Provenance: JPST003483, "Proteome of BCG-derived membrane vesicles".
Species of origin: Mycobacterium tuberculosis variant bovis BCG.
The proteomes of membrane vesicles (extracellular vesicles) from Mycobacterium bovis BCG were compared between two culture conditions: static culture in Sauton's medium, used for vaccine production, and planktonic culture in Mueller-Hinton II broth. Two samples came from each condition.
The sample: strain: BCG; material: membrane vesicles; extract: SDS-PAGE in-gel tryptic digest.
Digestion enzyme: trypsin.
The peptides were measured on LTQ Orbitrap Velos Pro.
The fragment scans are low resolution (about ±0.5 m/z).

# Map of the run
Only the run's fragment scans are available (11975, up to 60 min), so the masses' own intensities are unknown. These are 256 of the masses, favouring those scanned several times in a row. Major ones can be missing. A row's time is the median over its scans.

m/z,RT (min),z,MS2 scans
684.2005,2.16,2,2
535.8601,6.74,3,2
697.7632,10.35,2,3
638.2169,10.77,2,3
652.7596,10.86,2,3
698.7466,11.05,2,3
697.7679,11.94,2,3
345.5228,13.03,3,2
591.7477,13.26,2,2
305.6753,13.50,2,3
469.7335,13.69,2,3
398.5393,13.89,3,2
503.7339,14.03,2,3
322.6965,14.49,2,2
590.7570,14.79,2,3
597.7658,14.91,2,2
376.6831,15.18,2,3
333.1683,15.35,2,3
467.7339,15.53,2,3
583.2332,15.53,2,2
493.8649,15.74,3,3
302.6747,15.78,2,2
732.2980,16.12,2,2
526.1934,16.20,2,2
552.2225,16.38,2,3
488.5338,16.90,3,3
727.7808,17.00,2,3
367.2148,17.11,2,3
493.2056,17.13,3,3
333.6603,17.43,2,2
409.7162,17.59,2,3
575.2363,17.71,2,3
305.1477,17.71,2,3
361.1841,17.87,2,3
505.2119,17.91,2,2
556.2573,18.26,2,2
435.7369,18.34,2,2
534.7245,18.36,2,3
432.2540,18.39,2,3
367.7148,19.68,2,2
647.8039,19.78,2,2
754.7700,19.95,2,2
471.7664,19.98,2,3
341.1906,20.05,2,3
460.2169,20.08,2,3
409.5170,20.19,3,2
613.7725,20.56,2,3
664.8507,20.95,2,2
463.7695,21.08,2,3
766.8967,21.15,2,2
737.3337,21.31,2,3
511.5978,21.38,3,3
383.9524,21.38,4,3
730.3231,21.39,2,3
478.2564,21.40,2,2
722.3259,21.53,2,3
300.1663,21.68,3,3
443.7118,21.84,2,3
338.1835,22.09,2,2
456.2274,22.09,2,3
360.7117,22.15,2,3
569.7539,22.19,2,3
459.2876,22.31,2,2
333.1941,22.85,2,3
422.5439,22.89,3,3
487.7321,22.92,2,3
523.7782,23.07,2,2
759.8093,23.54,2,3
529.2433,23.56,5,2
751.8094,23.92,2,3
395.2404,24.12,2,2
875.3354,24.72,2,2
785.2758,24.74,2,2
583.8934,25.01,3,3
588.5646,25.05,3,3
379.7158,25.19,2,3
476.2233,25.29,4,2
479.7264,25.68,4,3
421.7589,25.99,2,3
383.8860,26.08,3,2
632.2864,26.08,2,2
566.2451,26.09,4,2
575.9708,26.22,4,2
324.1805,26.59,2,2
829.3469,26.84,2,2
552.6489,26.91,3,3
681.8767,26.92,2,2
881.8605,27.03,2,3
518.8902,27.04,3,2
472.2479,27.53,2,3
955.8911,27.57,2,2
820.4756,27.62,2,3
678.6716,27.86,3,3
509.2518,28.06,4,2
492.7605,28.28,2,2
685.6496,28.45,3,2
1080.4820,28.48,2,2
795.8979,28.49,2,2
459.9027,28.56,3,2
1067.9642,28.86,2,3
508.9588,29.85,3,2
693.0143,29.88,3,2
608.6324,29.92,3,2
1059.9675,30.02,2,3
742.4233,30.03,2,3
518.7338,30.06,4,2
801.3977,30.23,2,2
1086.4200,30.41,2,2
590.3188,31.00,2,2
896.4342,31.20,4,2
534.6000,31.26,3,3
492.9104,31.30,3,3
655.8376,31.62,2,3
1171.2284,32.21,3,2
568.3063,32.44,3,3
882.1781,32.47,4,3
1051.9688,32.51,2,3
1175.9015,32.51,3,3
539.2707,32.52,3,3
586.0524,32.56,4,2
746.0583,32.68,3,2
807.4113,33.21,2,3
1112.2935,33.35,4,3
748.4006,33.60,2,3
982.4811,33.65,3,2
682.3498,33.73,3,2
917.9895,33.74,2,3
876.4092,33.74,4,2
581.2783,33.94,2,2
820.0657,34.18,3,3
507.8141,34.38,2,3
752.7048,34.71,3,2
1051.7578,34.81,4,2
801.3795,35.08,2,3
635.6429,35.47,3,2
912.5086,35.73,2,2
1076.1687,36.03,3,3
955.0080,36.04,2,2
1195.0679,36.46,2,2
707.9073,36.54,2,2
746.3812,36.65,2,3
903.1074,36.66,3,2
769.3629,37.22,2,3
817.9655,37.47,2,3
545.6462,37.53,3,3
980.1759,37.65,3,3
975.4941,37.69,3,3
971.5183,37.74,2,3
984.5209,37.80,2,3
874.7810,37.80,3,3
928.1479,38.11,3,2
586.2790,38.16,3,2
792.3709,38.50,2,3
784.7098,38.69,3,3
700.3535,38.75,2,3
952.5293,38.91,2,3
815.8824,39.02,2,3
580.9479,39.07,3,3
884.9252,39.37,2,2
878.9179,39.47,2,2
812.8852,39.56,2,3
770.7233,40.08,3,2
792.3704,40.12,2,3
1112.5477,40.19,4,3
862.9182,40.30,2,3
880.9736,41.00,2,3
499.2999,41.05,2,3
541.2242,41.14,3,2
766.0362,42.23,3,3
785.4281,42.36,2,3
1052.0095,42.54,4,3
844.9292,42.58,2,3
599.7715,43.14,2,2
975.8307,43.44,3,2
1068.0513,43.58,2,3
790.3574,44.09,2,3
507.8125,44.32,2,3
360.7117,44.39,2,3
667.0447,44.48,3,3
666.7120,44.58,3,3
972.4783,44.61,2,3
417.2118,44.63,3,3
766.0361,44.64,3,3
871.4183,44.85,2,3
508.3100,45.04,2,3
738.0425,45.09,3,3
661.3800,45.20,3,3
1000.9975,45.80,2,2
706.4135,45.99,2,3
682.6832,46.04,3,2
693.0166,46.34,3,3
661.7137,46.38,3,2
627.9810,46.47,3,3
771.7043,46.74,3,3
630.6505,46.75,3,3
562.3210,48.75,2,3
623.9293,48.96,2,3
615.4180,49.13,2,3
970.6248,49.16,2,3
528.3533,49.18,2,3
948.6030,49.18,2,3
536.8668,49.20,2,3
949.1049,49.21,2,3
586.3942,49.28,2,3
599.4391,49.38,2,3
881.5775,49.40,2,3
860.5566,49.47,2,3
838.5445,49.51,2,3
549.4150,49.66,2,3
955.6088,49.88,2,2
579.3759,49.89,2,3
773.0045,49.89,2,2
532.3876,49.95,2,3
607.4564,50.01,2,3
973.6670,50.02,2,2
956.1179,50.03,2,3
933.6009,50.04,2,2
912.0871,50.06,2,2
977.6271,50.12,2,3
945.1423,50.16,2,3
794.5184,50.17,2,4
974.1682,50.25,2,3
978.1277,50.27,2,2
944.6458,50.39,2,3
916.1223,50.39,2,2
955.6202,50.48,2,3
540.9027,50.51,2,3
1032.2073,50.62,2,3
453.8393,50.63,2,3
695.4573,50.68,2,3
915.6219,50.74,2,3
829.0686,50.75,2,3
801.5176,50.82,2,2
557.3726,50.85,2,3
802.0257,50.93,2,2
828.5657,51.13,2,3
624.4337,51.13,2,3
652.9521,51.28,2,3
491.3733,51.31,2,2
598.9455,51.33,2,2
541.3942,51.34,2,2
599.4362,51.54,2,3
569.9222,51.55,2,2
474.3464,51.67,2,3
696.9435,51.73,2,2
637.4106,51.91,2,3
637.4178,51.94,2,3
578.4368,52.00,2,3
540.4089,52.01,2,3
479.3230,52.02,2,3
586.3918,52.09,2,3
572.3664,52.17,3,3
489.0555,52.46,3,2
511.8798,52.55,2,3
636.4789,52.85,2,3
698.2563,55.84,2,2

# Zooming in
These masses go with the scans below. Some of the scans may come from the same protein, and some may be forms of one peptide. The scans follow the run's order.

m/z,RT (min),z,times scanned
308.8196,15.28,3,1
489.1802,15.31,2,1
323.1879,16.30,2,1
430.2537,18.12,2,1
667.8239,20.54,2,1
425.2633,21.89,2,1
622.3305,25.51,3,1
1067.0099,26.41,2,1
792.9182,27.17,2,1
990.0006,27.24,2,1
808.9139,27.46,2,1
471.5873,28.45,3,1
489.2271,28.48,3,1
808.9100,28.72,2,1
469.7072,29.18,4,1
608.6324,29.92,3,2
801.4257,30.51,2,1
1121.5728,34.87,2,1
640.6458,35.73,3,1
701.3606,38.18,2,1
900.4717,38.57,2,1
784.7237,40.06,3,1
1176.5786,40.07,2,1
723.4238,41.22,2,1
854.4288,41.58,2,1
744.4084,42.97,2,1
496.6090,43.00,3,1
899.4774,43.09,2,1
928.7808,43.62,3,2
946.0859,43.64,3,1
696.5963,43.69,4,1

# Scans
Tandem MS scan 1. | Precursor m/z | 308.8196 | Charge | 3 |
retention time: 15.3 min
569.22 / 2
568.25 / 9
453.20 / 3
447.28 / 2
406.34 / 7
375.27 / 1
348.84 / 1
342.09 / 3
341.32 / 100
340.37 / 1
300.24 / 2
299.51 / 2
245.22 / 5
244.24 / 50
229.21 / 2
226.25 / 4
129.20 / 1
Assigned peaks:
y2 +PK 244.24
y7 2+ 406.34
b2 +ID 229.21
b6 2+ 341.32
y2-H2O 226.25
Potential peptides:
* IDEHADPK (prob. 0.90)
Protein: PspA protein (pspA, P9WHP5)

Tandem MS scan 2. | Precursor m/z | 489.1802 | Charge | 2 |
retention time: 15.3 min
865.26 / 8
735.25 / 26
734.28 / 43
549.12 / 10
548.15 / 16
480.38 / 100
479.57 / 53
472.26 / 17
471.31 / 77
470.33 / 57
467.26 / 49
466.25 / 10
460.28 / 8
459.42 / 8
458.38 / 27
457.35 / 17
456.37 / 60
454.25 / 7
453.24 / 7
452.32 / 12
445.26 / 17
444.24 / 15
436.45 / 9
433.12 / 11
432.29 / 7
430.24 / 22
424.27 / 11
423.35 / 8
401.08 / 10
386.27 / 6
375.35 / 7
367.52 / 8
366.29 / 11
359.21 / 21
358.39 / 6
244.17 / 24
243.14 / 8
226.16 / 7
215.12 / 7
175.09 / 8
Assigned peaks:
y2 +PK 244.17
y3 +D 359.21
y4 +A 430.24
y6 2+ +E[Cation:Fe]H 375.35
y7 2+ +D 433.12
b4 548.15
b6 +AD 734.28
y2-H2O 226.16
y6-H2O 2+ 366.29
prec-H2O 2+ 480.38
b6 isotope 735.25
Potential peptides:
* IDEHADPK with an iron(III) ion in place of three protons (+52.911 Da) (unlocalised) (prob. 0.90)
Protein: PspA protein (pspA, P9WHP5)

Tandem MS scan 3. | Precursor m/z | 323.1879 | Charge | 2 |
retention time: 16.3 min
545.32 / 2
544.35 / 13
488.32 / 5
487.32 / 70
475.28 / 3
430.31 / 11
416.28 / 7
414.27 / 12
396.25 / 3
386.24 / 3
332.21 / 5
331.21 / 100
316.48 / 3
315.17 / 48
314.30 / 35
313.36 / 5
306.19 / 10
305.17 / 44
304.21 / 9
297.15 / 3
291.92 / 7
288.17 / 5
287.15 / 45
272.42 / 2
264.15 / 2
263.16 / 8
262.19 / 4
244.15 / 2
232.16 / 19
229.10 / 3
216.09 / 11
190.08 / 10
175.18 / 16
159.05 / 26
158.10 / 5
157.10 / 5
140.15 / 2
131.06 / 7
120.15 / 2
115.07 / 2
Assigned peaks:
y1 +R 175.18
y2 +G 232.16
y3 +V 331.21
y4 +V 430.31
y5 +G 487.32
y5 2+ 244.15
y6 +G 544.35
b2 +TG 159.05
b3 +G 216.09
b4 +V 315.17
b5 +V 414.27
y1-H2O 157.10
b4-H2O 297.15
b5-H2O 396.25
a2 131.06
a5 386.24
prec-H2O 2+ 314.30
y5 isotope 488.32
y6 isotope 545.32
Potential peptides:
* TGGVVGR (prob. 0.99)
Protein: Bifunctional NAD(P)H-hydrate repair enzyme Nnr (nnr, P9WF11)

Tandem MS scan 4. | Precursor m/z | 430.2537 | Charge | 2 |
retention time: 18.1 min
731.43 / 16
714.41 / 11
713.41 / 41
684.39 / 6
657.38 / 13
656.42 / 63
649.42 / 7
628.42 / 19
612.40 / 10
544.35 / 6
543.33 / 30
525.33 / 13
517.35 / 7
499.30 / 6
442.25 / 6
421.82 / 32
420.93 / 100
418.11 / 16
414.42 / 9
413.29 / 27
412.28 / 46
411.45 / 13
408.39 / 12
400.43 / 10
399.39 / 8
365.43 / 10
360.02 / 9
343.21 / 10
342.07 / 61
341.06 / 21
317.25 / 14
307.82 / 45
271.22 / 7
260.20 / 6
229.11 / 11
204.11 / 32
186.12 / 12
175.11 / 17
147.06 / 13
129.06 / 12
Assigned peaks:
y1 +K 147.06
y2 +G 204.11
y3 +I 317.25
y5 +VT 517.35
b3 +RGE 343.21
b4 +V 442.25
b5 +T 543.33
b6 +I 656.42
b7 +G 713.41
y5-H2O 499.30
b5-H2O 525.33
a1 or y1-H2O 129.06
a2 or y2-H2O 186.12
y6-H2O or a6 628.42
prec-H2O 2+ 420.93
b5 isotope 544.35
b6 isotope 657.38
b7 isotope 714.41
Potential peptides:
* RGEVTIGK (prob. 0.99)
Protein: DNA ADP-ribosyl glycohydrolase (darG, O53605)

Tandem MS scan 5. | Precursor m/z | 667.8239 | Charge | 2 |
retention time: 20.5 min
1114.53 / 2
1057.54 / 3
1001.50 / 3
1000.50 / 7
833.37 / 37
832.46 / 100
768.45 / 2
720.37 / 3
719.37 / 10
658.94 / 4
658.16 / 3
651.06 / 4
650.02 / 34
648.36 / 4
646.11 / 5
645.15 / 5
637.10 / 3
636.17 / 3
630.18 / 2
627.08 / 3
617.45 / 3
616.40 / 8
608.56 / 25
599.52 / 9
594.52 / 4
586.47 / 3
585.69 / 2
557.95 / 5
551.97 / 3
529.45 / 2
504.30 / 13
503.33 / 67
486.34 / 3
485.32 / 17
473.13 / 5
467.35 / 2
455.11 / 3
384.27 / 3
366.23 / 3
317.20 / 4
Assigned peaks:
y6 503.33
y7 +L 616.40
b6 648.36
b7 +A 719.37
b8 +L 832.46
b10 +PA 1000.50
b11 +G 1057.54
b12 +G 1114.53
b13 2+ +T 608.56
y4-H2O 317.20
y6-H2O 485.32
b13-H2O 2+ 599.52
prec-H2O 2+ 658.94
y6-H2O isotope 486.34
y6 isotope 504.30
y7 isotope 617.45
b7 isotope 720.37
b8 isotope 833.37
b10 isotope 1001.50
Potential peptides:
* ASM[Oxidation]RGEALPAGGTT (prob. 0.99)
Protein: PspA protein (pspA, P9WHP5)

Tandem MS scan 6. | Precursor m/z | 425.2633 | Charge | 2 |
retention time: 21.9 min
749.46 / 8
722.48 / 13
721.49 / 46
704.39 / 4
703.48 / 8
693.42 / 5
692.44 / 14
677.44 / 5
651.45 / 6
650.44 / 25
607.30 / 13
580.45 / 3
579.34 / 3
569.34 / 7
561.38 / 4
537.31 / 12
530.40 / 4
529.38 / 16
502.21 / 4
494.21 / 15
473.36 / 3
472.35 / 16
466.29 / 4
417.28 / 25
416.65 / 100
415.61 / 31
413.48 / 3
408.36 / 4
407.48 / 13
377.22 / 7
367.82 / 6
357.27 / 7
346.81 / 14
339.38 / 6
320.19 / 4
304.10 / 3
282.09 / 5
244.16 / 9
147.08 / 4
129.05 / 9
Assigned peaks:
y1 +K 147.08
y4 +AFT 466.29
y5 +A 537.31
y6 +L 650.44
y7 +A 721.49
y1-H2O 129.05
y3-H2O 377.22
prec-H2O 2+ 416.65
y6 isotope 651.45
y7 isotope 722.48
Potential peptides:
* KALAAFTK (prob. 0.99)
Protein: Bifunctional NAD(P)H-hydrate repair enzyme Nnr (nnr, P9WF11)

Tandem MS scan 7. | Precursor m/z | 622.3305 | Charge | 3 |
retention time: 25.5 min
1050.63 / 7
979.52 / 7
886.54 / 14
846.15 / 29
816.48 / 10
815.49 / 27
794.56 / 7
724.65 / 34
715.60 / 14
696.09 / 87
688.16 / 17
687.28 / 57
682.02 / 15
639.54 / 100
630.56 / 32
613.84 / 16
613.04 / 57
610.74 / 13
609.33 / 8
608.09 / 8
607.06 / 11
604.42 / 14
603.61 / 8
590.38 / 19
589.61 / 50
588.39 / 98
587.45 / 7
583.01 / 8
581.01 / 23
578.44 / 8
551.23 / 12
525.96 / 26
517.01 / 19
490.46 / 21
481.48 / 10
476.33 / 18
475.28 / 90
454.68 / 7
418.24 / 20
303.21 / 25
Assigned peaks:
y2 +QR 303.21
y3 +N[Deamidated] 418.24
y4 +G 475.28
y5 +I 588.39
y6 +V 687.28
y7 +Q 815.49
y8 +A 886.54
b5 551.23
b8 2+ +TQQ 454.68
b9 +A 979.52
b9 2+ 490.46
b10 +A 1050.63
b10 2+ 525.96
b12 2+ +QV 639.54
b13 2+ +I 696.09
b14 2+ +G 724.65
b16 2+ +N[Deamidated]Q 846.15
b9-H2O 2+ 481.48
b10-H2O 2+ 517.01
b11-H2O 2+ 581.01
b12-H2O 2+ 630.56
b14-H2O 2+ 715.60
y4 isotope 476.33
y6 isotope 688.16
y7 isotope 816.48
Potential peptides:
* THQALTQQAAQVIGN[Deamidated]QR (prob. 0.80)
* THQALTQQAAQVIGNQ[Deamidated]R (prob. 0.15)
Protein: PspA protein (pspA, P9WHP5)

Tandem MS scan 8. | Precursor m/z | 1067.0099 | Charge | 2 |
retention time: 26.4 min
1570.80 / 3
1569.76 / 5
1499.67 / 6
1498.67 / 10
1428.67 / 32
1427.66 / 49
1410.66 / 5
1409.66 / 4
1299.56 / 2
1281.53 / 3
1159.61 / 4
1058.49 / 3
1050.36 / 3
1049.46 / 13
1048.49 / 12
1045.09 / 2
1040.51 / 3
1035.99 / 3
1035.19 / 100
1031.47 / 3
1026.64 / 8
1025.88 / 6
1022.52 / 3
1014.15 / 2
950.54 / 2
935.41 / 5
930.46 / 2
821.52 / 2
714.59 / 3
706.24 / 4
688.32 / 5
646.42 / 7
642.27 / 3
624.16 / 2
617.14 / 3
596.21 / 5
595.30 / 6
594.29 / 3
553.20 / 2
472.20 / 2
Assigned peaks:
y5 646.42
y10 1159.61
y13 +PGN 1427.66
y14 +A 1498.67
y15 +A 1569.76
b7 706.24
y9-H2O 1040.51
y13-H2O 1409.66
y13-NH3 1410.66
b6-H2O 617.14
b7-H2O 688.32
y13 isotope 1428.67
y14 isotope 1499.67
y15 isotope 1570.80
Potential peptides:
* SM[Oxidation]SELAAPGNTPSLDEVRDK (prob. 0.90)
Protein: PspA protein (pspA, P9WHP5)

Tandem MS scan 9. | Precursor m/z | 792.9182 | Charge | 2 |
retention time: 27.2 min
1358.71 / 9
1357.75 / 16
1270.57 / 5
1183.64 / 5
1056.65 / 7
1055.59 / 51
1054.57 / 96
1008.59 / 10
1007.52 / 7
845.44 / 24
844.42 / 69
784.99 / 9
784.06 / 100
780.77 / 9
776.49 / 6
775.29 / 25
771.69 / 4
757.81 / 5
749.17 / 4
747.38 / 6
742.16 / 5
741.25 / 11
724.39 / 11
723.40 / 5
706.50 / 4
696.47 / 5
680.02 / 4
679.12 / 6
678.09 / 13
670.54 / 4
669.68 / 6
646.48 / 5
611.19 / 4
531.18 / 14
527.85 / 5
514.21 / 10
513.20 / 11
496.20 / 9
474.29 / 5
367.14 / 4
Assigned peaks:
y4 474.29
y6 +GD 646.48
y7 +T 747.38
y8 +P 844.42
y10 +PL 1054.57
y10 2+ 527.85
y11 +E 1183.64
y12 +S 1270.57
y13 +S 1357.75
b5 531.18
b7 +PL 741.25
b5-H2O 513.20
b6-NH3 611.19
b7-H2O 723.40
b7-NH3 724.39
prec-H2O 2+ 784.06
b7 isotope 742.16
y8 isotope 845.44
y10 isotope 1055.59
y13 isotope 1358.71
Potential peptides:
* QVSSEPLPTGDVTVR (prob. 0.99)
Protein: Arylsulfatase (atsB, A0AB73YJS6)

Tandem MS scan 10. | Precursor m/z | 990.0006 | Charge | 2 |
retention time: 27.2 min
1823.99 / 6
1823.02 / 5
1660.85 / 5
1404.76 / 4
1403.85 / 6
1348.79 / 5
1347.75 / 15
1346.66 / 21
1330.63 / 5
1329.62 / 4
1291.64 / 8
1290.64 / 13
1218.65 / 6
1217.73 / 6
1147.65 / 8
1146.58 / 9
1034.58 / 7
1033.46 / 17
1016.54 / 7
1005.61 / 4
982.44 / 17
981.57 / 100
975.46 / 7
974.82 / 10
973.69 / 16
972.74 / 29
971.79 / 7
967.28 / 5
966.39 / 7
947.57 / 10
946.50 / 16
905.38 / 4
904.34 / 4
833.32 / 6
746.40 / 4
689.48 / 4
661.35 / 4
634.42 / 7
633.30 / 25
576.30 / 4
Assigned peaks:
y6 633.30
y9 +LAE 946.50
y13 1290.64
y14 +I 1403.85
y18 1823.02
b5 576.30
b6 +I 689.48
b7 +G 746.40
b9 +SA 904.34
b10 +E 1033.46
b12 +LA 1217.73
b13 +E 1346.66
b10-NH3 1016.54
b13-NH3 1329.62
a6 661.35
a10 1005.61
y11 or b11 1146.58
y6 isotope 634.42
y9 isotope 947.57
b10 isotope 1034.58
b12 isotope 1218.65
y13 isotope 1291.64
b13 isotope 1347.75
y14 isotope 1404.76
y18 isotope 1823.99
Potential peptides:
* RYANAIGSAELAESSVQGR (prob. 0.99)
Protein: PspA protein (pspA, P9WHP5)

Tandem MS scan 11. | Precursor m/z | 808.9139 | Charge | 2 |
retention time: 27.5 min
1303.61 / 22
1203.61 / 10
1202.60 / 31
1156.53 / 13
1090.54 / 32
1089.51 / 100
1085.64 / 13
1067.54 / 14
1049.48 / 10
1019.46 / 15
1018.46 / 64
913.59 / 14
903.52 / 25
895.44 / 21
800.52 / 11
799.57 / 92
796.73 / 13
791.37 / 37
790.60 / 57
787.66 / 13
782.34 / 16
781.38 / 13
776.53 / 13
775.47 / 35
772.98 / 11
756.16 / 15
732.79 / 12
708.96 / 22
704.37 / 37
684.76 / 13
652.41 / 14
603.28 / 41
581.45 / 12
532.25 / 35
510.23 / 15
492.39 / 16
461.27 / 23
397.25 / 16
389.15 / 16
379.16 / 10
Assigned peaks:
y5 461.27
y6 +A 532.25
y7 +A 603.28
y8 +T 704.37
y9 +A 775.47
y10 +Q 903.52
y11 +D 1018.46
y12 +A 1089.51
y13 +L 1202.60
y14 +T 1303.61
y14 2+ 652.41
y15 2+ +L 708.96
b9 913.59
b11 +TA 1085.64
b12 +A 1156.53
y9-H2O 2+ 379.16
b4-H2O 397.25
b6-H2O 581.45
b9-H2O 895.44
b11-H2O 1067.54
b5-H2O or y11 2+ 510.23
prec-H2O 2+ 799.57
y9 isotope 776.53
y11 isotope 1019.46
y12 isotope 1090.54
y13 isotope 1203.61
Potential peptides:
* Q[Deamidated]ALTLADQATAAGDAAK (prob. 0.99)
Protein: PspA protein (pspA, P9WHP5)

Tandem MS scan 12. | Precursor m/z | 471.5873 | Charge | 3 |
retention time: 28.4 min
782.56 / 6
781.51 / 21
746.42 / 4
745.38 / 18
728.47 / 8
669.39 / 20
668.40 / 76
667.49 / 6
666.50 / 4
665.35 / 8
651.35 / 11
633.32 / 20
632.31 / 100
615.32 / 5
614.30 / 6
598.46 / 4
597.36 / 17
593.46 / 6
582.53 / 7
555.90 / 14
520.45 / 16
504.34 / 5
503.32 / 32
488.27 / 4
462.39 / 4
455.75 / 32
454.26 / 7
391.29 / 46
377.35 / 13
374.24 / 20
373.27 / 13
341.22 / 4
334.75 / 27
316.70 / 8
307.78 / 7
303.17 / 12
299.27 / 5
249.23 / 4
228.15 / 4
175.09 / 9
Assigned peaks:
y1 +R 175.09
y2 +Q 303.17
y3 +A 374.24
y4 +E 503.32
y5 +E 632.31
y5 2+ 316.70
y6 +I 745.38
y6 2+ 373.27
y10 2+ 593.46
b2 +VQ 228.15
b3 +I 341.22
b5 +QQ 597.36
b6 +A 668.40
b6 2+ 334.75
b7 +I 781.51
b7 2+ 391.29
b8 2+ +E 455.75
b9 2+ +E 520.45
b10 2+ +A 555.90
y5-H2O 614.30
b6-NH3 651.35
y4 isotope 504.34
b5 isotope 598.46
y5 isotope 633.32
b6 isotope 669.39
y6 isotope 746.42
b7 isotope 782.56
Potential peptides:
* VQIQQAIEEAQR (prob. 0.99)
Protein: PspA protein (pspA, P9WHP5)

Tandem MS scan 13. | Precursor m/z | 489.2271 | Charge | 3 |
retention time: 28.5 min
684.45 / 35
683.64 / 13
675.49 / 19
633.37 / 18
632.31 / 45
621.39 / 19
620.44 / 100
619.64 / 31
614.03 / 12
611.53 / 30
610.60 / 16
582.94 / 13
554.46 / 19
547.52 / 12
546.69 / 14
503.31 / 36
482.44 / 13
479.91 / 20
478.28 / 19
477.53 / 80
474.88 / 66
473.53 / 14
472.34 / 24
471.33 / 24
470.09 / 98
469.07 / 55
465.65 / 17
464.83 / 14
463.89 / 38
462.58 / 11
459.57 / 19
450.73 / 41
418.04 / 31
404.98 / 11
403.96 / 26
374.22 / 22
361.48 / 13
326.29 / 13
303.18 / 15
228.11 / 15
Against scan 12, this peptide measures about 52.92 Da heavier. Shared peaks include scan 12's b2, y2, y3 and y4. Shifted by that mass, divided by the ion's charge: scan 12's b8 2+ to 482.44, b9 2+ to 546.69, y10 2+ to 619.64.
Assigned peaks:
y2 +QR 303.18
y3 +A 374.22
y4 +E 503.31
y10 2+ 619.64
b2 +VQ 228.11
b8 2+ 482.44
b9 2+ +E 546.69
Potential peptides:
* VQIQQAIEEAQR with an iron(III) ion in place of three protons (+52.911 Da) (unlocalised) (prob. 0.90)
Protein: PspA protein (pspA, P9WHP5)

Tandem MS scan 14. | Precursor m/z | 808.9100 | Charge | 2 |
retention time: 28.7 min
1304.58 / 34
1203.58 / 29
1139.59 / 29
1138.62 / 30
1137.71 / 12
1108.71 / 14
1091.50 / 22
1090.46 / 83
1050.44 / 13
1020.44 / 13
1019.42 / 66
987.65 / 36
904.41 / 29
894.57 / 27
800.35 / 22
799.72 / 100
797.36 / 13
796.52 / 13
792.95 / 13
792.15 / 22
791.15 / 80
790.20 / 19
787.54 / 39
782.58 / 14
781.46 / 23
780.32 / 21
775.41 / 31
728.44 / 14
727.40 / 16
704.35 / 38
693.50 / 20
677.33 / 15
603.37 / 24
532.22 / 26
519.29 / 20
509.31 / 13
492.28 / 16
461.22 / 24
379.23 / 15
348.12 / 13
Same precursor as scan 11. A modification may sit on another residue here, which would move the fragments between the two sites. Recurring here: scan 11's y5, y6, y7, y8 and y9.
Assigned peaks:
y5 461.22
y6 +A 532.22
y7 +A 603.37
y8 +T 704.35
y9 +A 775.41
y10 +Q[Deamidated] 904.41
y11 +D 1019.42
y12 +A 1090.46
y13 +L 1203.58
y14 +T 1304.58
y9-H2O 2+ 379.23
b5-H2O 509.31
b12-H2O 1138.62
prec-H2O 2+ 799.72
y11 isotope 1020.44
y12 isotope 1091.50
Potential peptides:
* QALTLADQ[Deamidated]ATAAGDAAK (prob. 0.99)
Protein: PspA protein (pspA, P9WHP5)

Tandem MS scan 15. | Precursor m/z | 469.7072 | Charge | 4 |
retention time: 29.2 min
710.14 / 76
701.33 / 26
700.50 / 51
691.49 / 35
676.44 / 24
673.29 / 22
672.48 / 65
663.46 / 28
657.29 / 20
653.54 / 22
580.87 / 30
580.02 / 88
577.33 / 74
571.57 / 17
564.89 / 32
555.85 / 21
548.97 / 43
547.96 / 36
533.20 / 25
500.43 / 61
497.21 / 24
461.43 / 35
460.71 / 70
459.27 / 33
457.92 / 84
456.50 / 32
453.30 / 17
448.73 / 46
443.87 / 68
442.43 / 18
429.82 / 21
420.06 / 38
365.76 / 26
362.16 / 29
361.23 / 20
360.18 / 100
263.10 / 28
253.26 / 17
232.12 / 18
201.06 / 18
Assigned peaks:
y2 +GR 232.12
y3 +Q 360.18
y4 +V 459.27
y8 2+ 443.87
y9 2+ +L 500.43
y10 2+ +E 564.89
y13 2+ +GSA 672.48
b4 420.06
b5 +I 533.20
y10-H2O 2+ 555.85
y13-H2O 2+ 663.46
b14-H2O 2+ 700.50
y3 isotope 361.23
Potential peptides:
* YANAIGSAELAESSVQGR with an iron(III) ion in place of three protons (+52.911 Da); the site is not settled (prob. 0.40)
Protein: PspA protein (pspA, P9WHP5), if the peptide is right

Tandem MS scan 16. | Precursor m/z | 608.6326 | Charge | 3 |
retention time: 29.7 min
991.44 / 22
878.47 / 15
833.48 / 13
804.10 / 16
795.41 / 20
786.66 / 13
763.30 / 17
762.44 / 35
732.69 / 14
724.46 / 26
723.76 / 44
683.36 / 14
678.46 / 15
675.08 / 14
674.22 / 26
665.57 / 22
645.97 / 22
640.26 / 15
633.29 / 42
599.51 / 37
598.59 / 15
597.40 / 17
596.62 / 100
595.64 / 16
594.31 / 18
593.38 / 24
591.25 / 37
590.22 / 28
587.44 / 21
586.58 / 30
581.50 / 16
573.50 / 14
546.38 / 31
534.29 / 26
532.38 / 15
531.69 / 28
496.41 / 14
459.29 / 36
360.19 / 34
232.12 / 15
Relative to scan 10, this peptide measures about 155.11 Da lighter. Shared peaks include that scan's y6. Shifted by that mass: scan 10's b6 to 534.29 (b5 here), b7 to 591.25 (b6 here), b10 to 878.47 (b9 here).
Assigned peaks:
y2 +GR 232.12
y3 +Q 360.19
y4 +V 459.29
y5 +S 546.38
y6 +S 633.29
y7 +E 762.44
y8 +A 833.48
y13 2+ 645.97
y16 2+ +N[Deamidated]AI 795.41
b5 534.29
b6 +G 591.25
b9 +SAE 878.47
b10 +L 991.44
b10 2+ 496.41
b11 2+ +A 531.69
b12 2+ +E 596.62
b13 2+ +S 640.26
b14 2+ +S 683.36
b15-H2O 2+ 723.76
y7 isotope 763.30
Potential peptides:
* YAN[Deamidated]AIGSAELAESSVQGR (prob. 0.95)
Protein: PspA protein (pspA, P9WHP5)

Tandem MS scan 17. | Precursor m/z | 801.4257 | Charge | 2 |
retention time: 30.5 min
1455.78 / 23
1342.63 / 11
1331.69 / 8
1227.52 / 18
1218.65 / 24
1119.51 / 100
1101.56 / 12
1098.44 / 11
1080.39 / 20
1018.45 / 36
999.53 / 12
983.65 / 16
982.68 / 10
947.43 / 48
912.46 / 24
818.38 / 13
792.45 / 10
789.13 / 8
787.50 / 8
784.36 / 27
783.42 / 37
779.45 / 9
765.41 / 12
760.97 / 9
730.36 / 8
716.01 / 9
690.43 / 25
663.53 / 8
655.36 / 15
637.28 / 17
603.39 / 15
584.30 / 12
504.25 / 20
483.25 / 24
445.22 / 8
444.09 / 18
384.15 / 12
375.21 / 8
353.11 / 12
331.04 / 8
Assigned peaks:
y3 +DLK 375.21
y4 +E 504.25
y5 +V 603.39
y6 +S 690.43
y7 +Q 818.38
y8 +E 947.43
y9 +A 1018.45
y10 +T 1119.51
y11 +V 1218.65
y12 +L 1331.69
y13 2+ +Q 730.36
b4 384.15
b5 +V 483.25
b6 +T 584.30
b7 +A 655.36
b9 +EQ 912.46
b10 +S 999.53
b11 +V 1098.44
b12 +E 1227.52
b13 +D 1342.63
b14 +L 1455.78
y10-H2O 1101.56
b7-H2O 637.28
prec-H2O 2+ 792.45
Potential peptides:
* AAQLVTAEQSVEDLK (prob. 0.99)
Protein: PspA protein (pspA, P9WHP5)

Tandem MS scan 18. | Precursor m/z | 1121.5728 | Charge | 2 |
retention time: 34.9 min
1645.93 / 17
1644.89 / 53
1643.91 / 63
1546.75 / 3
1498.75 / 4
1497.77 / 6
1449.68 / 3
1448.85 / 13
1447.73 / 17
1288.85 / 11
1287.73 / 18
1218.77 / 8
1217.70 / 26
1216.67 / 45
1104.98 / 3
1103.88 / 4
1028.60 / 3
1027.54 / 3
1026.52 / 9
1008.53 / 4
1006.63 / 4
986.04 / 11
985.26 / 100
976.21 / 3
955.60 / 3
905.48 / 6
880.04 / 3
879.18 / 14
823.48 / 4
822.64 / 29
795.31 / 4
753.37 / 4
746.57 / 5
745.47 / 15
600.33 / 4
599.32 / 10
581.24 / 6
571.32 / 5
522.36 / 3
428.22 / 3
Assigned peaks: -
Potential peptides: none found

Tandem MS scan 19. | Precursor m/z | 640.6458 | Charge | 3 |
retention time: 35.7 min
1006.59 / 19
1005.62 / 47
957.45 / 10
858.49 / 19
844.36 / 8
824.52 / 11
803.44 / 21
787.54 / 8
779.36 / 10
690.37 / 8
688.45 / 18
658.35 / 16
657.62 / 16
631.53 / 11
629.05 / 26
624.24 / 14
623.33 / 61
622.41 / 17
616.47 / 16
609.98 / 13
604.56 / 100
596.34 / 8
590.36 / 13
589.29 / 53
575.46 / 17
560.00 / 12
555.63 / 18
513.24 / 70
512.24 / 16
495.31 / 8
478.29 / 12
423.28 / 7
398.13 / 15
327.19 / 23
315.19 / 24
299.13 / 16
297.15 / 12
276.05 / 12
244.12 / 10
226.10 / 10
Assigned peaks:
y9 957.45
y13 2+ 688.45
b13 2+ 623.33
y6-NH3 658.35
y17-H2O 2+ 844.36
a3 or y2-NH3 244.12
Potential peptides:
* ITGTATGVDM[Oxidation]ANPMSPVNK (prob. 0.60)
Protein: Lipoprotein LpqH (lpqH, P9WK61), if the peptide is right

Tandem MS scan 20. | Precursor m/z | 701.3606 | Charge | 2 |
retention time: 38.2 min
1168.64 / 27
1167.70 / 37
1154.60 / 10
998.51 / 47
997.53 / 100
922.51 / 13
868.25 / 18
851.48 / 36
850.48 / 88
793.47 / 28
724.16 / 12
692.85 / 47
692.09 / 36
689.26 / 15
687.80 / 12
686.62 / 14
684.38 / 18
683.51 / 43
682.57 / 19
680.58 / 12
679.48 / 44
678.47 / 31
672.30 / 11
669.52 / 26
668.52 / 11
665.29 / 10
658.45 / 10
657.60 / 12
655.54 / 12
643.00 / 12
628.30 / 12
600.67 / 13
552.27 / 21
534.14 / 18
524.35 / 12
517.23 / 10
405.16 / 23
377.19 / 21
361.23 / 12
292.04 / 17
Assigned peaks:
y3 +LTK 361.23
y6 +GFL 678.47
y7 +N[Deamidated] 793.47
y8 +G 850.48
y9 +F 997.53
y11 +GL 1167.70
b3 +SM[Oxidation]G 292.04
b4 +L 405.16
b5 +F 552.27
b7 +GN[Deamidated] 724.16
b11 1154.60
a4 377.19
a5 524.35
prec-H2O 2+ 692.85
y8 isotope 851.48
y9 isotope 998.51
y11 isotope 1168.64
Potential peptides:
* SM[Oxidation]GLFGN[Deamidated]GFLLTK (prob. 0.98)
Protein: Carboxylic ester hydrolase LipN (lipN, P95125)

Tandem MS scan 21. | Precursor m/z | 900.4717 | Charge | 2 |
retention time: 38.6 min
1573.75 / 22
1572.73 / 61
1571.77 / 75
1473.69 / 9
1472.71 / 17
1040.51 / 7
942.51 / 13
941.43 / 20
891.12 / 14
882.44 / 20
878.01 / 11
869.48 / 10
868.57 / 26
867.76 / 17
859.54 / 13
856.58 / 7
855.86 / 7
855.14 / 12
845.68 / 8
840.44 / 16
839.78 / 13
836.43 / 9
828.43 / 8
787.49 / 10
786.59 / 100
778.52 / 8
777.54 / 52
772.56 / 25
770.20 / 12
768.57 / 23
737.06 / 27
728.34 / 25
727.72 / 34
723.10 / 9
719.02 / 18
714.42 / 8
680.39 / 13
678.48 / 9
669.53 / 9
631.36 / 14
Assigned peaks: -
Potential peptides: no confident match

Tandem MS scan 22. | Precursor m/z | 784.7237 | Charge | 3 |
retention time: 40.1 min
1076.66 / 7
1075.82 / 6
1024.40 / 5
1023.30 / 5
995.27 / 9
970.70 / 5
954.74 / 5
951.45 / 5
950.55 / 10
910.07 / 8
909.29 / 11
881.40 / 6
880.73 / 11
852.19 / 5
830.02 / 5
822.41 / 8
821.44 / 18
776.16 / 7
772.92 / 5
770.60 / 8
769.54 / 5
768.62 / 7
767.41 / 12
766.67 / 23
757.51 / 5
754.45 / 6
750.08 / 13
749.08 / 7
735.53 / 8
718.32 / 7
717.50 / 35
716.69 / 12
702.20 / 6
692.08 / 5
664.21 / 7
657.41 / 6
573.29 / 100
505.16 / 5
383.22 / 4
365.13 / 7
Assigned peaks:
y7 821.44
y8 +E 950.55
b15 2+ 766.67
b8-NH3 767.41
b15-H2O 2+ 757.51
y7 isotope 822.41
y8 isotope 951.45
Potential peptides:
* ALAGNPLFAGTEFIESPDEFAR (prob. 0.60)
Protein: Probable malate:quinone oxidoreductase (mqo, P9WJP5), if the peptide is right

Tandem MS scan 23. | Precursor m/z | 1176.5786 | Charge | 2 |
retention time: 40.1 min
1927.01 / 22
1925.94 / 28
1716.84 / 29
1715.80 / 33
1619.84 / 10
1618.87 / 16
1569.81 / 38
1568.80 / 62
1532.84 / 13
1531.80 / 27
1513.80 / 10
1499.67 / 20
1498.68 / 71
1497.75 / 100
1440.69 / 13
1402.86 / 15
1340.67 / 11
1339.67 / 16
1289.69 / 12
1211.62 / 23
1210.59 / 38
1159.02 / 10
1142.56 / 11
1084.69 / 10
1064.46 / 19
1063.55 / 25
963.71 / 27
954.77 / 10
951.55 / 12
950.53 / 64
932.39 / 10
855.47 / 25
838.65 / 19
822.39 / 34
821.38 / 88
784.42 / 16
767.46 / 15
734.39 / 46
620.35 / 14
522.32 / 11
Assigned peaks:
y4 522.32
y6 +PD 734.39
y7 +S 821.38
y8 +E 950.53
y9 +I 1063.55
y10 +F 1210.59
y11 +E 1339.67
y12 +T 1440.69
y13 +G 1497.75
y14 +A 1568.80
y15 +F 1715.80
y17 +PL 1925.94
y17 2+ 963.71
y20 2+ +AGN 1084.69
b8 784.42
b9 +A 855.47
b12 +GTE 1142.56
b13 +F 1289.69
b14 +I 1402.86
b15 +E 1531.80
b16 +S 1618.87
y8-H2O 932.39
b7-NH3 620.35
b8-NH3 767.46
b15-H2O 1513.80
y7 isotope 822.39
y8 isotope 951.55
y9 isotope 1064.46
y10 isotope 1211.62
y11 isotope 1340.67
y13 isotope 1498.68
b15 isotope 1532.84
y14 isotope 1569.81
b16 isotope 1619.84
y15 isotope 1716.84
y17 isotope 1927.01
Potential peptides:
* ALAGNPLFAGTEFIESPDEFAR (prob. 0.99)
Protein: Probable malate:quinone oxidoreductase (mqo, P9WJP5)

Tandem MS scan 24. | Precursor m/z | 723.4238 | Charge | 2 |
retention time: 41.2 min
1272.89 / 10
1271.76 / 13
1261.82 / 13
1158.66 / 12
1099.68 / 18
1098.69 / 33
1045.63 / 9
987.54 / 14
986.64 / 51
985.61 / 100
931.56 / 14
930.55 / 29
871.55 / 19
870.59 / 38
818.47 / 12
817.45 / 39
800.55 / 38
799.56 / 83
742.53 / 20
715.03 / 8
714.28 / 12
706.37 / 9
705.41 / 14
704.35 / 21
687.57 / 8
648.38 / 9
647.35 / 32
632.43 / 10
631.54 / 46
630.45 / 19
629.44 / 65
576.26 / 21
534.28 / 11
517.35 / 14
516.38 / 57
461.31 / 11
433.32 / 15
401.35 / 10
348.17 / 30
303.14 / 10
Assigned peaks:
y3 +LIR 401.35
y4 +D 516.38
y5 +I 629.44
y6 +L 742.53
y7 +G 799.56
y8 +A 870.59
y9 +D 985.61
y10 +I 1098.69
y11 +Y 1261.82
y11 2+ 631.54
b3 +LAY 348.17
b4 +I 461.31
b5 +D 576.26
b6 +A 647.35
b7 +G 704.35
b8 +L 817.45
b9 +I 930.55
b10 +D 1045.63
b11 +L 1158.66
b12 +I 1271.76
a4 433.32
prec-H2O 2+ 714.28
y4 isotope 517.35
y5 isotope 630.45
b6 isotope 648.38
y7 isotope 800.55
b8 isotope 818.47
y8 isotope 871.55
b9 isotope 931.56
y9 isotope 986.64
y10 isotope 1099.68
b12 isotope 1272.89
Potential peptides:
* LAYIDAGLIDLIR (prob. 0.99)
Protein: DNA ADP-ribosyl glycohydrolase (darG, O53605)

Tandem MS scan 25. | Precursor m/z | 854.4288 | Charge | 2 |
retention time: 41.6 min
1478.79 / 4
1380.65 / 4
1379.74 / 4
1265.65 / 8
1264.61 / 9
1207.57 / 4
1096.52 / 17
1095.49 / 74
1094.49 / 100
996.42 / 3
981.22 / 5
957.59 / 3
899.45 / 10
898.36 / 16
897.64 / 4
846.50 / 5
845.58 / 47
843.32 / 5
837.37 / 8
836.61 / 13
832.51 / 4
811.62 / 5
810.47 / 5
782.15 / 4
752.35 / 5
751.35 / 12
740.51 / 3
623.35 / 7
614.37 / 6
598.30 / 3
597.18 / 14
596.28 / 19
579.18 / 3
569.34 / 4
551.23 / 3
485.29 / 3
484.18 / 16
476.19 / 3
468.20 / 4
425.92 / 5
Assigned peaks:
y3 +WDR 476.19
y4 +F 623.35
y6 +GA 751.35
y7 +F 898.36
y9 +PV 1094.49
y10 +L 1207.57
y11 +G 1264.61
y12 +D 1379.74
y13 +V 1478.79
b6 614.37
b8 +PV 810.47
b9 +F 957.59
b5-NH3 484.18
b6-H2O 596.28
b10-H2O 996.42
prec-H2O 2+ 845.58
b5-NH3 isotope 485.29
y6 isotope 752.35
y7 isotope 899.45
y9 isotope 1095.49
y11 isotope 1265.65
y12 isotope 1380.65
Potential peptides:
* QTVDGLPVFGAFWDR (prob. 0.99)
Protein: Fructose-bisphosphate aldolase (DKC2_0394, A0A045INX9)

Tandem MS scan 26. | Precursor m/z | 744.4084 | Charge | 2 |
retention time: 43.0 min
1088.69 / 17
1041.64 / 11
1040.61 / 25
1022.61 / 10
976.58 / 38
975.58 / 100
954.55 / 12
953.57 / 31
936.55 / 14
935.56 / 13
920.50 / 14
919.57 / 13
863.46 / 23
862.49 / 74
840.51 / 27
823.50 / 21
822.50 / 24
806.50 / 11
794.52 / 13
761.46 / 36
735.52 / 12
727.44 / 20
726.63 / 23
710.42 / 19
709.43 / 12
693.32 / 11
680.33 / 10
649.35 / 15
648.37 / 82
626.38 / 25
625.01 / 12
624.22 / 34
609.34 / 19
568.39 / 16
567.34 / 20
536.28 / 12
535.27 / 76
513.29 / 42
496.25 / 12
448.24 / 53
Assigned peaks:
y4 448.24
y5 +S 535.27
y6 +L 648.37
y7 +I 761.46
y8 +T 862.49
y9 +L 975.58
y10 +I 1088.69
b5 513.29
b6 +L 626.38
b8 +TI 840.51
b9 +L 953.57
b10 +S 1040.61
b5-NH3 496.25
b6-NH3 609.34
b7-H2O 709.43
b7-NH3 710.42
b8-H2O 822.50
b9-H2O 935.56
b9-NH3 936.55
b10-H2O 1022.61
prec-H2O 2+ 735.52
y5 isotope 536.28
y6 isotope 649.35
y8 isotope 863.46
b9 isotope 954.55
y9 isotope 976.58
b10 isotope 1041.64
Potential peptides:
* DLGNILTILSGSER (prob. 0.99)
Protein: Long-chain-fatty-acid--AMP ligase FadD28 (fadD28, P9WQ59)

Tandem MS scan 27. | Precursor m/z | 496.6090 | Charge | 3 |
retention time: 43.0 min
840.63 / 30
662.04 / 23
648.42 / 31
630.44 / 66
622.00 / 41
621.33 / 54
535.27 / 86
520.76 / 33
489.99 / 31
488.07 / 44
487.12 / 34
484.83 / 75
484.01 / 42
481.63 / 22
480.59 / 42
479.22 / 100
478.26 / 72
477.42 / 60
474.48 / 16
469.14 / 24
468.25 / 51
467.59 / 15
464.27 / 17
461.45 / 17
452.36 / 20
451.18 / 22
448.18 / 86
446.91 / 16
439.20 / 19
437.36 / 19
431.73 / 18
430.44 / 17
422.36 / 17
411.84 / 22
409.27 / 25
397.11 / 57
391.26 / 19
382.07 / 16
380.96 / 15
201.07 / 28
Same neutral mass as scan 26, in a different charge state and at about the same time. Shared peaks include scan 26's b8, y4, y5 and y6.
Assigned peaks:
y3 +SER 391.26
y4 +G 448.18
y5 +S 535.27
y6 +L 648.42
y8 2+ +TI 431.73
y12 2+ 630.44
b8 840.63
b9 2+ +L 477.42
b10 2+ +S 520.76
b4-H2O 382.07
b8-H2O 2+ 411.84
a2 201.07
Potential peptides:
* DLGNILTILSGSER (prob. 0.99)
Protein: Long-chain-fatty-acid--AMP ligase FadD28 (fadD28, P9WQ59)

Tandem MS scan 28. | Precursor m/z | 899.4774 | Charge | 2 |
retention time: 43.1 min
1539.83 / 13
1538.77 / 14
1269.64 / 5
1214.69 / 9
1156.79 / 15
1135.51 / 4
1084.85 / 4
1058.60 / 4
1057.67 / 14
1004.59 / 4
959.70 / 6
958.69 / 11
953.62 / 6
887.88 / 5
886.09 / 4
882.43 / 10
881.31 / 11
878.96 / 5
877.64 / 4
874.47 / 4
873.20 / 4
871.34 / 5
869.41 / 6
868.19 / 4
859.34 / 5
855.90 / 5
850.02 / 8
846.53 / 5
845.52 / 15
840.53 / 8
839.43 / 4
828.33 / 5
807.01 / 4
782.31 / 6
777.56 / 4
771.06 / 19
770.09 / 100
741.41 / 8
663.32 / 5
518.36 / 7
Assigned peaks:
y4 518.36
y7 +DVL 845.52
y8 +L 958.69
y9 +V 1057.67
y10 +V 1156.79
y14 1538.77
y14 2+ 770.09
y15 2+ +C[Carbamidomethyl] 850.02
b7 741.41
b8 +V 840.53
b9 +L 953.62
y7 isotope 846.53
y8 isotope 959.70
y9 isotope 1058.60
y14 isotope 1539.83
Potential peptides:
* VC[Carbamidomethyl]PGDIVVLDVLDLDR (prob. 0.99)
Protein: Putative membrane-anchored protein (DSJ38_07235, A0A045IUC9)

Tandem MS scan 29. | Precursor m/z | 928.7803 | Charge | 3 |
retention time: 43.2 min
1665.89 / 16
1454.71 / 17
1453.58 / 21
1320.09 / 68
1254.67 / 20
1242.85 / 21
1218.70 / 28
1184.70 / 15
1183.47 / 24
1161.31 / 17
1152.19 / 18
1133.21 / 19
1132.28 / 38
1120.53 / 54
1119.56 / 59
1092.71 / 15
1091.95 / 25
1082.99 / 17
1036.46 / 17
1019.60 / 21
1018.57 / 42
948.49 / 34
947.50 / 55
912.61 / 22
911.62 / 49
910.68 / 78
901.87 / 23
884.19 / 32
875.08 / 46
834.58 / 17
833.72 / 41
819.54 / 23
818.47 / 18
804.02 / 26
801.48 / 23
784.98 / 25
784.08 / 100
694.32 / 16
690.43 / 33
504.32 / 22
Compared with scan 17, this peptide measures about 1182.48 Da heavier. Shared peaks include that scan's y4, y6, y7, y8, y9, y10 and y11. Moved by the same mass: that scan's b5 to 1665.89 (b16 here).
Assigned peaks:
y4 504.32
y6 +SV 690.43
y7 +Q 818.47
y8 +E 947.50
y9 +A 1018.57
y10 +T 1119.56
y11 +V 1218.70
y16 2+ 875.08
y17 2+ +A 910.68
b6 694.32
b10 1036.46
b11 +F 1183.47
b14 +AAQ 1453.58
b15 2+ +L 784.08
b16 +V 1665.89
b16 2+ 833.72
b17 2+ +T 884.19
b21 2+ 1091.95
b25 2+ 1320.09
b22-H2O 2+ 1132.28
y15 2+ or y7-NH3 801.48
b21-H2O 2+ or b21-NH3 2+ 1082.99
y8 isotope 948.49
y9 isotope 1019.60
b14 isotope 1454.71
Potential peptides:
* ATEYNN[Deamidated]AAEAFAAQLVTAEQSVEDLK (prob. 0.55)
* ATEYN[Deamidated]NAAEAFAAQLVTAEQSVEDLK (prob. 0.40)
Protein: PspA protein (pspA, P9WHP5)

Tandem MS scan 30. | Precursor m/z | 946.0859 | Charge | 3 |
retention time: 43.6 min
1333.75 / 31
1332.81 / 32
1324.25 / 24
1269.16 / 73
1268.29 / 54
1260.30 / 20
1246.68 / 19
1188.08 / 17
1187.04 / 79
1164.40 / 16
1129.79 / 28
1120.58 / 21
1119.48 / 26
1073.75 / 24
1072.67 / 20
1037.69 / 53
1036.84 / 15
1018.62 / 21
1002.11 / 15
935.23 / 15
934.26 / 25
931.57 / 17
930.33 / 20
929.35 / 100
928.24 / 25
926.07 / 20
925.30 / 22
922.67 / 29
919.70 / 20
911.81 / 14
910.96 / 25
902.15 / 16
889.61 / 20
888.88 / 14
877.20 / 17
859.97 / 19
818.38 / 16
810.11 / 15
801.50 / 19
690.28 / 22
Assigned peaks:
y6 690.28
y7 +Q 818.38
y9 +AE 1018.62
y10 +T 1119.48
y17 2+ 910.96
y19 2+ +AE[Cation:Fe] 1036.84
y20 2+ +A 1072.67
y21 2+ +N 1129.79
y23 2+ +YN 1268.29
y24 2+ +E 1332.81
b15 2+ 810.11
b20 2+ 1073.75
y8-H2O 929.35
y8-H2O isotope 930.33
y10 isotope 1120.58
Potential peptides:
* ATEYNNAAEAFAAQLVTAEQSVEDLK and an iron(III) ion in place of three protons (+52.911 Da), position not fixed by the fragments (prob. 0.40)
Protein: PspA protein (pspA, P9WHP5), if the peptide is right

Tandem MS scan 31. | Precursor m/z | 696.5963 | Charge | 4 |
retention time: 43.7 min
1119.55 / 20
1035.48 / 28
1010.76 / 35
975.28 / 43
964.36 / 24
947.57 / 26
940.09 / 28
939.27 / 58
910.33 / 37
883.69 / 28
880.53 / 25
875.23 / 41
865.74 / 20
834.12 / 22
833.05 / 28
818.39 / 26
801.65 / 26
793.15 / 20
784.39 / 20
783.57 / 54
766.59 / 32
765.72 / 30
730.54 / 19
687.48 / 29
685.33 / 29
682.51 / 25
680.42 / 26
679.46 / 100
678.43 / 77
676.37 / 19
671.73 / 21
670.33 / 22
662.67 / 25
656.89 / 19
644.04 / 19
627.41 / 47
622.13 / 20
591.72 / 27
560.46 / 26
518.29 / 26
Compared with scan 17, the neutral mass is about 1181.52 Da heavier. Recurring here: scan 17's y7, y8, y10 and y13 2+.
Assigned peaks:
y7 818.39
y8 +E 947.57
y10 +TA 1119.55
y10 2+ 560.46
y13 2+ +QLV 730.54
y15 2+ +AA 801.65
y16 2+ +F 875.23
y18 2+ +EA 975.28
y19 2+ +A 1010.76
b9 964.36
b10 +A 1035.48
b15 2+ 783.57
b16 2+ +V 833.05
b17 2+ +T 883.69
b6-NH3 676.37
y17 2+ or b18-H2O 2+ 910.33
Potential peptides:
* ATEYNNAAEAFAAQLVTAEQSVEDLK (prob. 0.90)
Protein: PspA protein (pspA, P9WHP5)

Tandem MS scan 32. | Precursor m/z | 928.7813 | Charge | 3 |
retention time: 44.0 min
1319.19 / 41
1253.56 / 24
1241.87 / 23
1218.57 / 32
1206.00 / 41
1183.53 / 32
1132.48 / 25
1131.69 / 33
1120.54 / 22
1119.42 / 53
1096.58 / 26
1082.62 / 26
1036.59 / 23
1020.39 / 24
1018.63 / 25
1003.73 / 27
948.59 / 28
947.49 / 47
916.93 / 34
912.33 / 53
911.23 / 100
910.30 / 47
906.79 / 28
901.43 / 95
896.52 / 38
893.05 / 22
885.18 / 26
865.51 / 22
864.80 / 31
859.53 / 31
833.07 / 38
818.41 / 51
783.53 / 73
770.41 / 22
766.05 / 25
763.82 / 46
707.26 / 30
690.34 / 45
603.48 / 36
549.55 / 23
Assigned peaks:
y5 603.48
y6 +S 690.34
y7 +Q 818.41
y8 +E 947.49
y9 +A 1018.63
y10 +T 1119.42
y11 +V 1218.57
y14 2+ +AQL 766.05
y23 2+ 1241.87
b12 1253.56
b15 2+ +AQL 783.53
b16 2+ +V 833.07
b25 2+ 1319.19
b22-H2O 2+ 1131.69
y17 2+ or b18-H2O 2+ 910.30
y8 isotope 948.59
y10 isotope 1120.54
Potential peptides:
* ATEYNNAAEAFAAQLVTAEQSVEDLK as its M+1 isotope (prob. 0.45)
* ATEYN[Deamidated]NAAEAFAAQLVTAEQSVEDLK (prob. 0.20)
* ATEYNN[Deamidated]AAEAFAAQLVTAEQSVEDLK (prob. 0.20)
Protein: PspA protein (pspA, P9WHP5)

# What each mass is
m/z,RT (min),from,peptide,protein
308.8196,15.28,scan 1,IDEHADPK,pspA
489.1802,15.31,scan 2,IDEHADPK with an iron(III) ion in place of three protons (+52.911 Da) (unlocalised),pspA
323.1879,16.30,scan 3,TGGVVGR,nnr
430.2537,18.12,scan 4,RGEVTIGK,darG
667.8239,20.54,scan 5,ASM[Oxidation]RGEALPAGGTT,pspA
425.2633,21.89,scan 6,KALAAFTK,nnr
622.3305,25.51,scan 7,THQALTQQAAQVIGN[Deamidated]QR (site uncertain),pspA
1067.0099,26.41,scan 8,SM[Oxidation]SELAAPGNTPSLDEVRDK,pspA
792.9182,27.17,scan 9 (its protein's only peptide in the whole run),QVSSEPLPTGDVTVR,atsB (rests on one peptide)
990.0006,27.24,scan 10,RYANAIGSAELAESSVQGR,pspA
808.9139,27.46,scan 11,Q[Deamidated]ALTLADQATAAGDAAK,pspA
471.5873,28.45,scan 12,VQIQQAIEEAQR,pspA
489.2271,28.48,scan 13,"VQIQQAIEEAQR and an iron(III) ion in place of three protons (+52.911 Da), position not fixed by the fragments",pspA
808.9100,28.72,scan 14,QALTLADQ[Deamidated]ATAAGDAAK,pspA
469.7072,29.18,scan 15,YANAIGSAELAESSVQGR with an iron(III) ion in place of three protons (+52.911 Da) (unlocalised) (only a guess),"pspA, if the peptide is right"
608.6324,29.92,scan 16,YAN[Deamidated]AIGSAELAESSVQGR,pspA
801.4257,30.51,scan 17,AAQLVTAEQSVEDLK,pspA
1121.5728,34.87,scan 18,unassigned,-
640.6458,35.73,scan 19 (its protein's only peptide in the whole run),ITGTATGVDM[Oxidation]ANPMSPVNK (uncertain),"lpqH, if the peptide is right (rests on one peptide)"
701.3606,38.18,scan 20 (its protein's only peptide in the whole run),SM[Oxidation]GLFGN[Deamidated]GFLLTK,lipN (rests on one peptide)
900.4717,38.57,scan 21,unassigned,-
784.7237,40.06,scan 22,ALAGNPLFAGTEFIESPDEFAR (uncertain),"mqo, if the peptide is right"
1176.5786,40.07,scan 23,ALAGNPLFAGTEFIESPDEFAR,mqo
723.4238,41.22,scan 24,LAYIDAGLIDLIR,darG
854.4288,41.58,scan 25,QTVDGLPVFGAFWDR,Fructose-bisphosphate aldolase (A0A045INX9)
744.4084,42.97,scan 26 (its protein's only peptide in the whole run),DLGNILTILSGSER,fadD28 (rests on one peptide)
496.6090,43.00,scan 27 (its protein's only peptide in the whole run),DLGNILTILSGSER,fadD28 (rests on one peptide)
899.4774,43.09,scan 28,VC[Carbamidomethyl]PGDIVVLDVLDLDR,Putative membrane-anchored protein (A0A045IUC9)
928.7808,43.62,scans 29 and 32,ATEYNN[Deamidated]AAEAFAAQLVTAEQSVEDLK (site uncertain),pspA
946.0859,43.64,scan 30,"ATEYNNAAEAFAAQLVTAEQSVEDLK and an iron(III) ion in place of three protons (+52.911 Da), position not fixed by the fragments (only a guess)","pspA, if the peptide is right"
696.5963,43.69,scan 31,ATEYNNAAEAFAAQLVTAEQSVEDLK,pspA

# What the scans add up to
- Scans 1, 2, 5, 7, 8, 10, 11, 12, 13, 14, 16, 17, 29, 31 and 32: 10 peptides of PspA protein (pspA, P9WHP5). These scans cover residues 20-56, 78-120, 173-192, 196-214 and 236-249 of its 270 residues. Scans 15 and 30 may belong here too.
- Scans 3 and 6: 2 peptides of Bifunctional NAD(P)H-hydrate repair enzyme Nnr (nnr, P9WF11). These scans cover residues 46-52 and 94-101 of its 473 residues.
- Scans 4 and 24: 2 peptides of DNA ADP-ribosyl glycohydrolase (darG, O53605). These scans cover residues 52-59 and 89-101 of its 352 residues.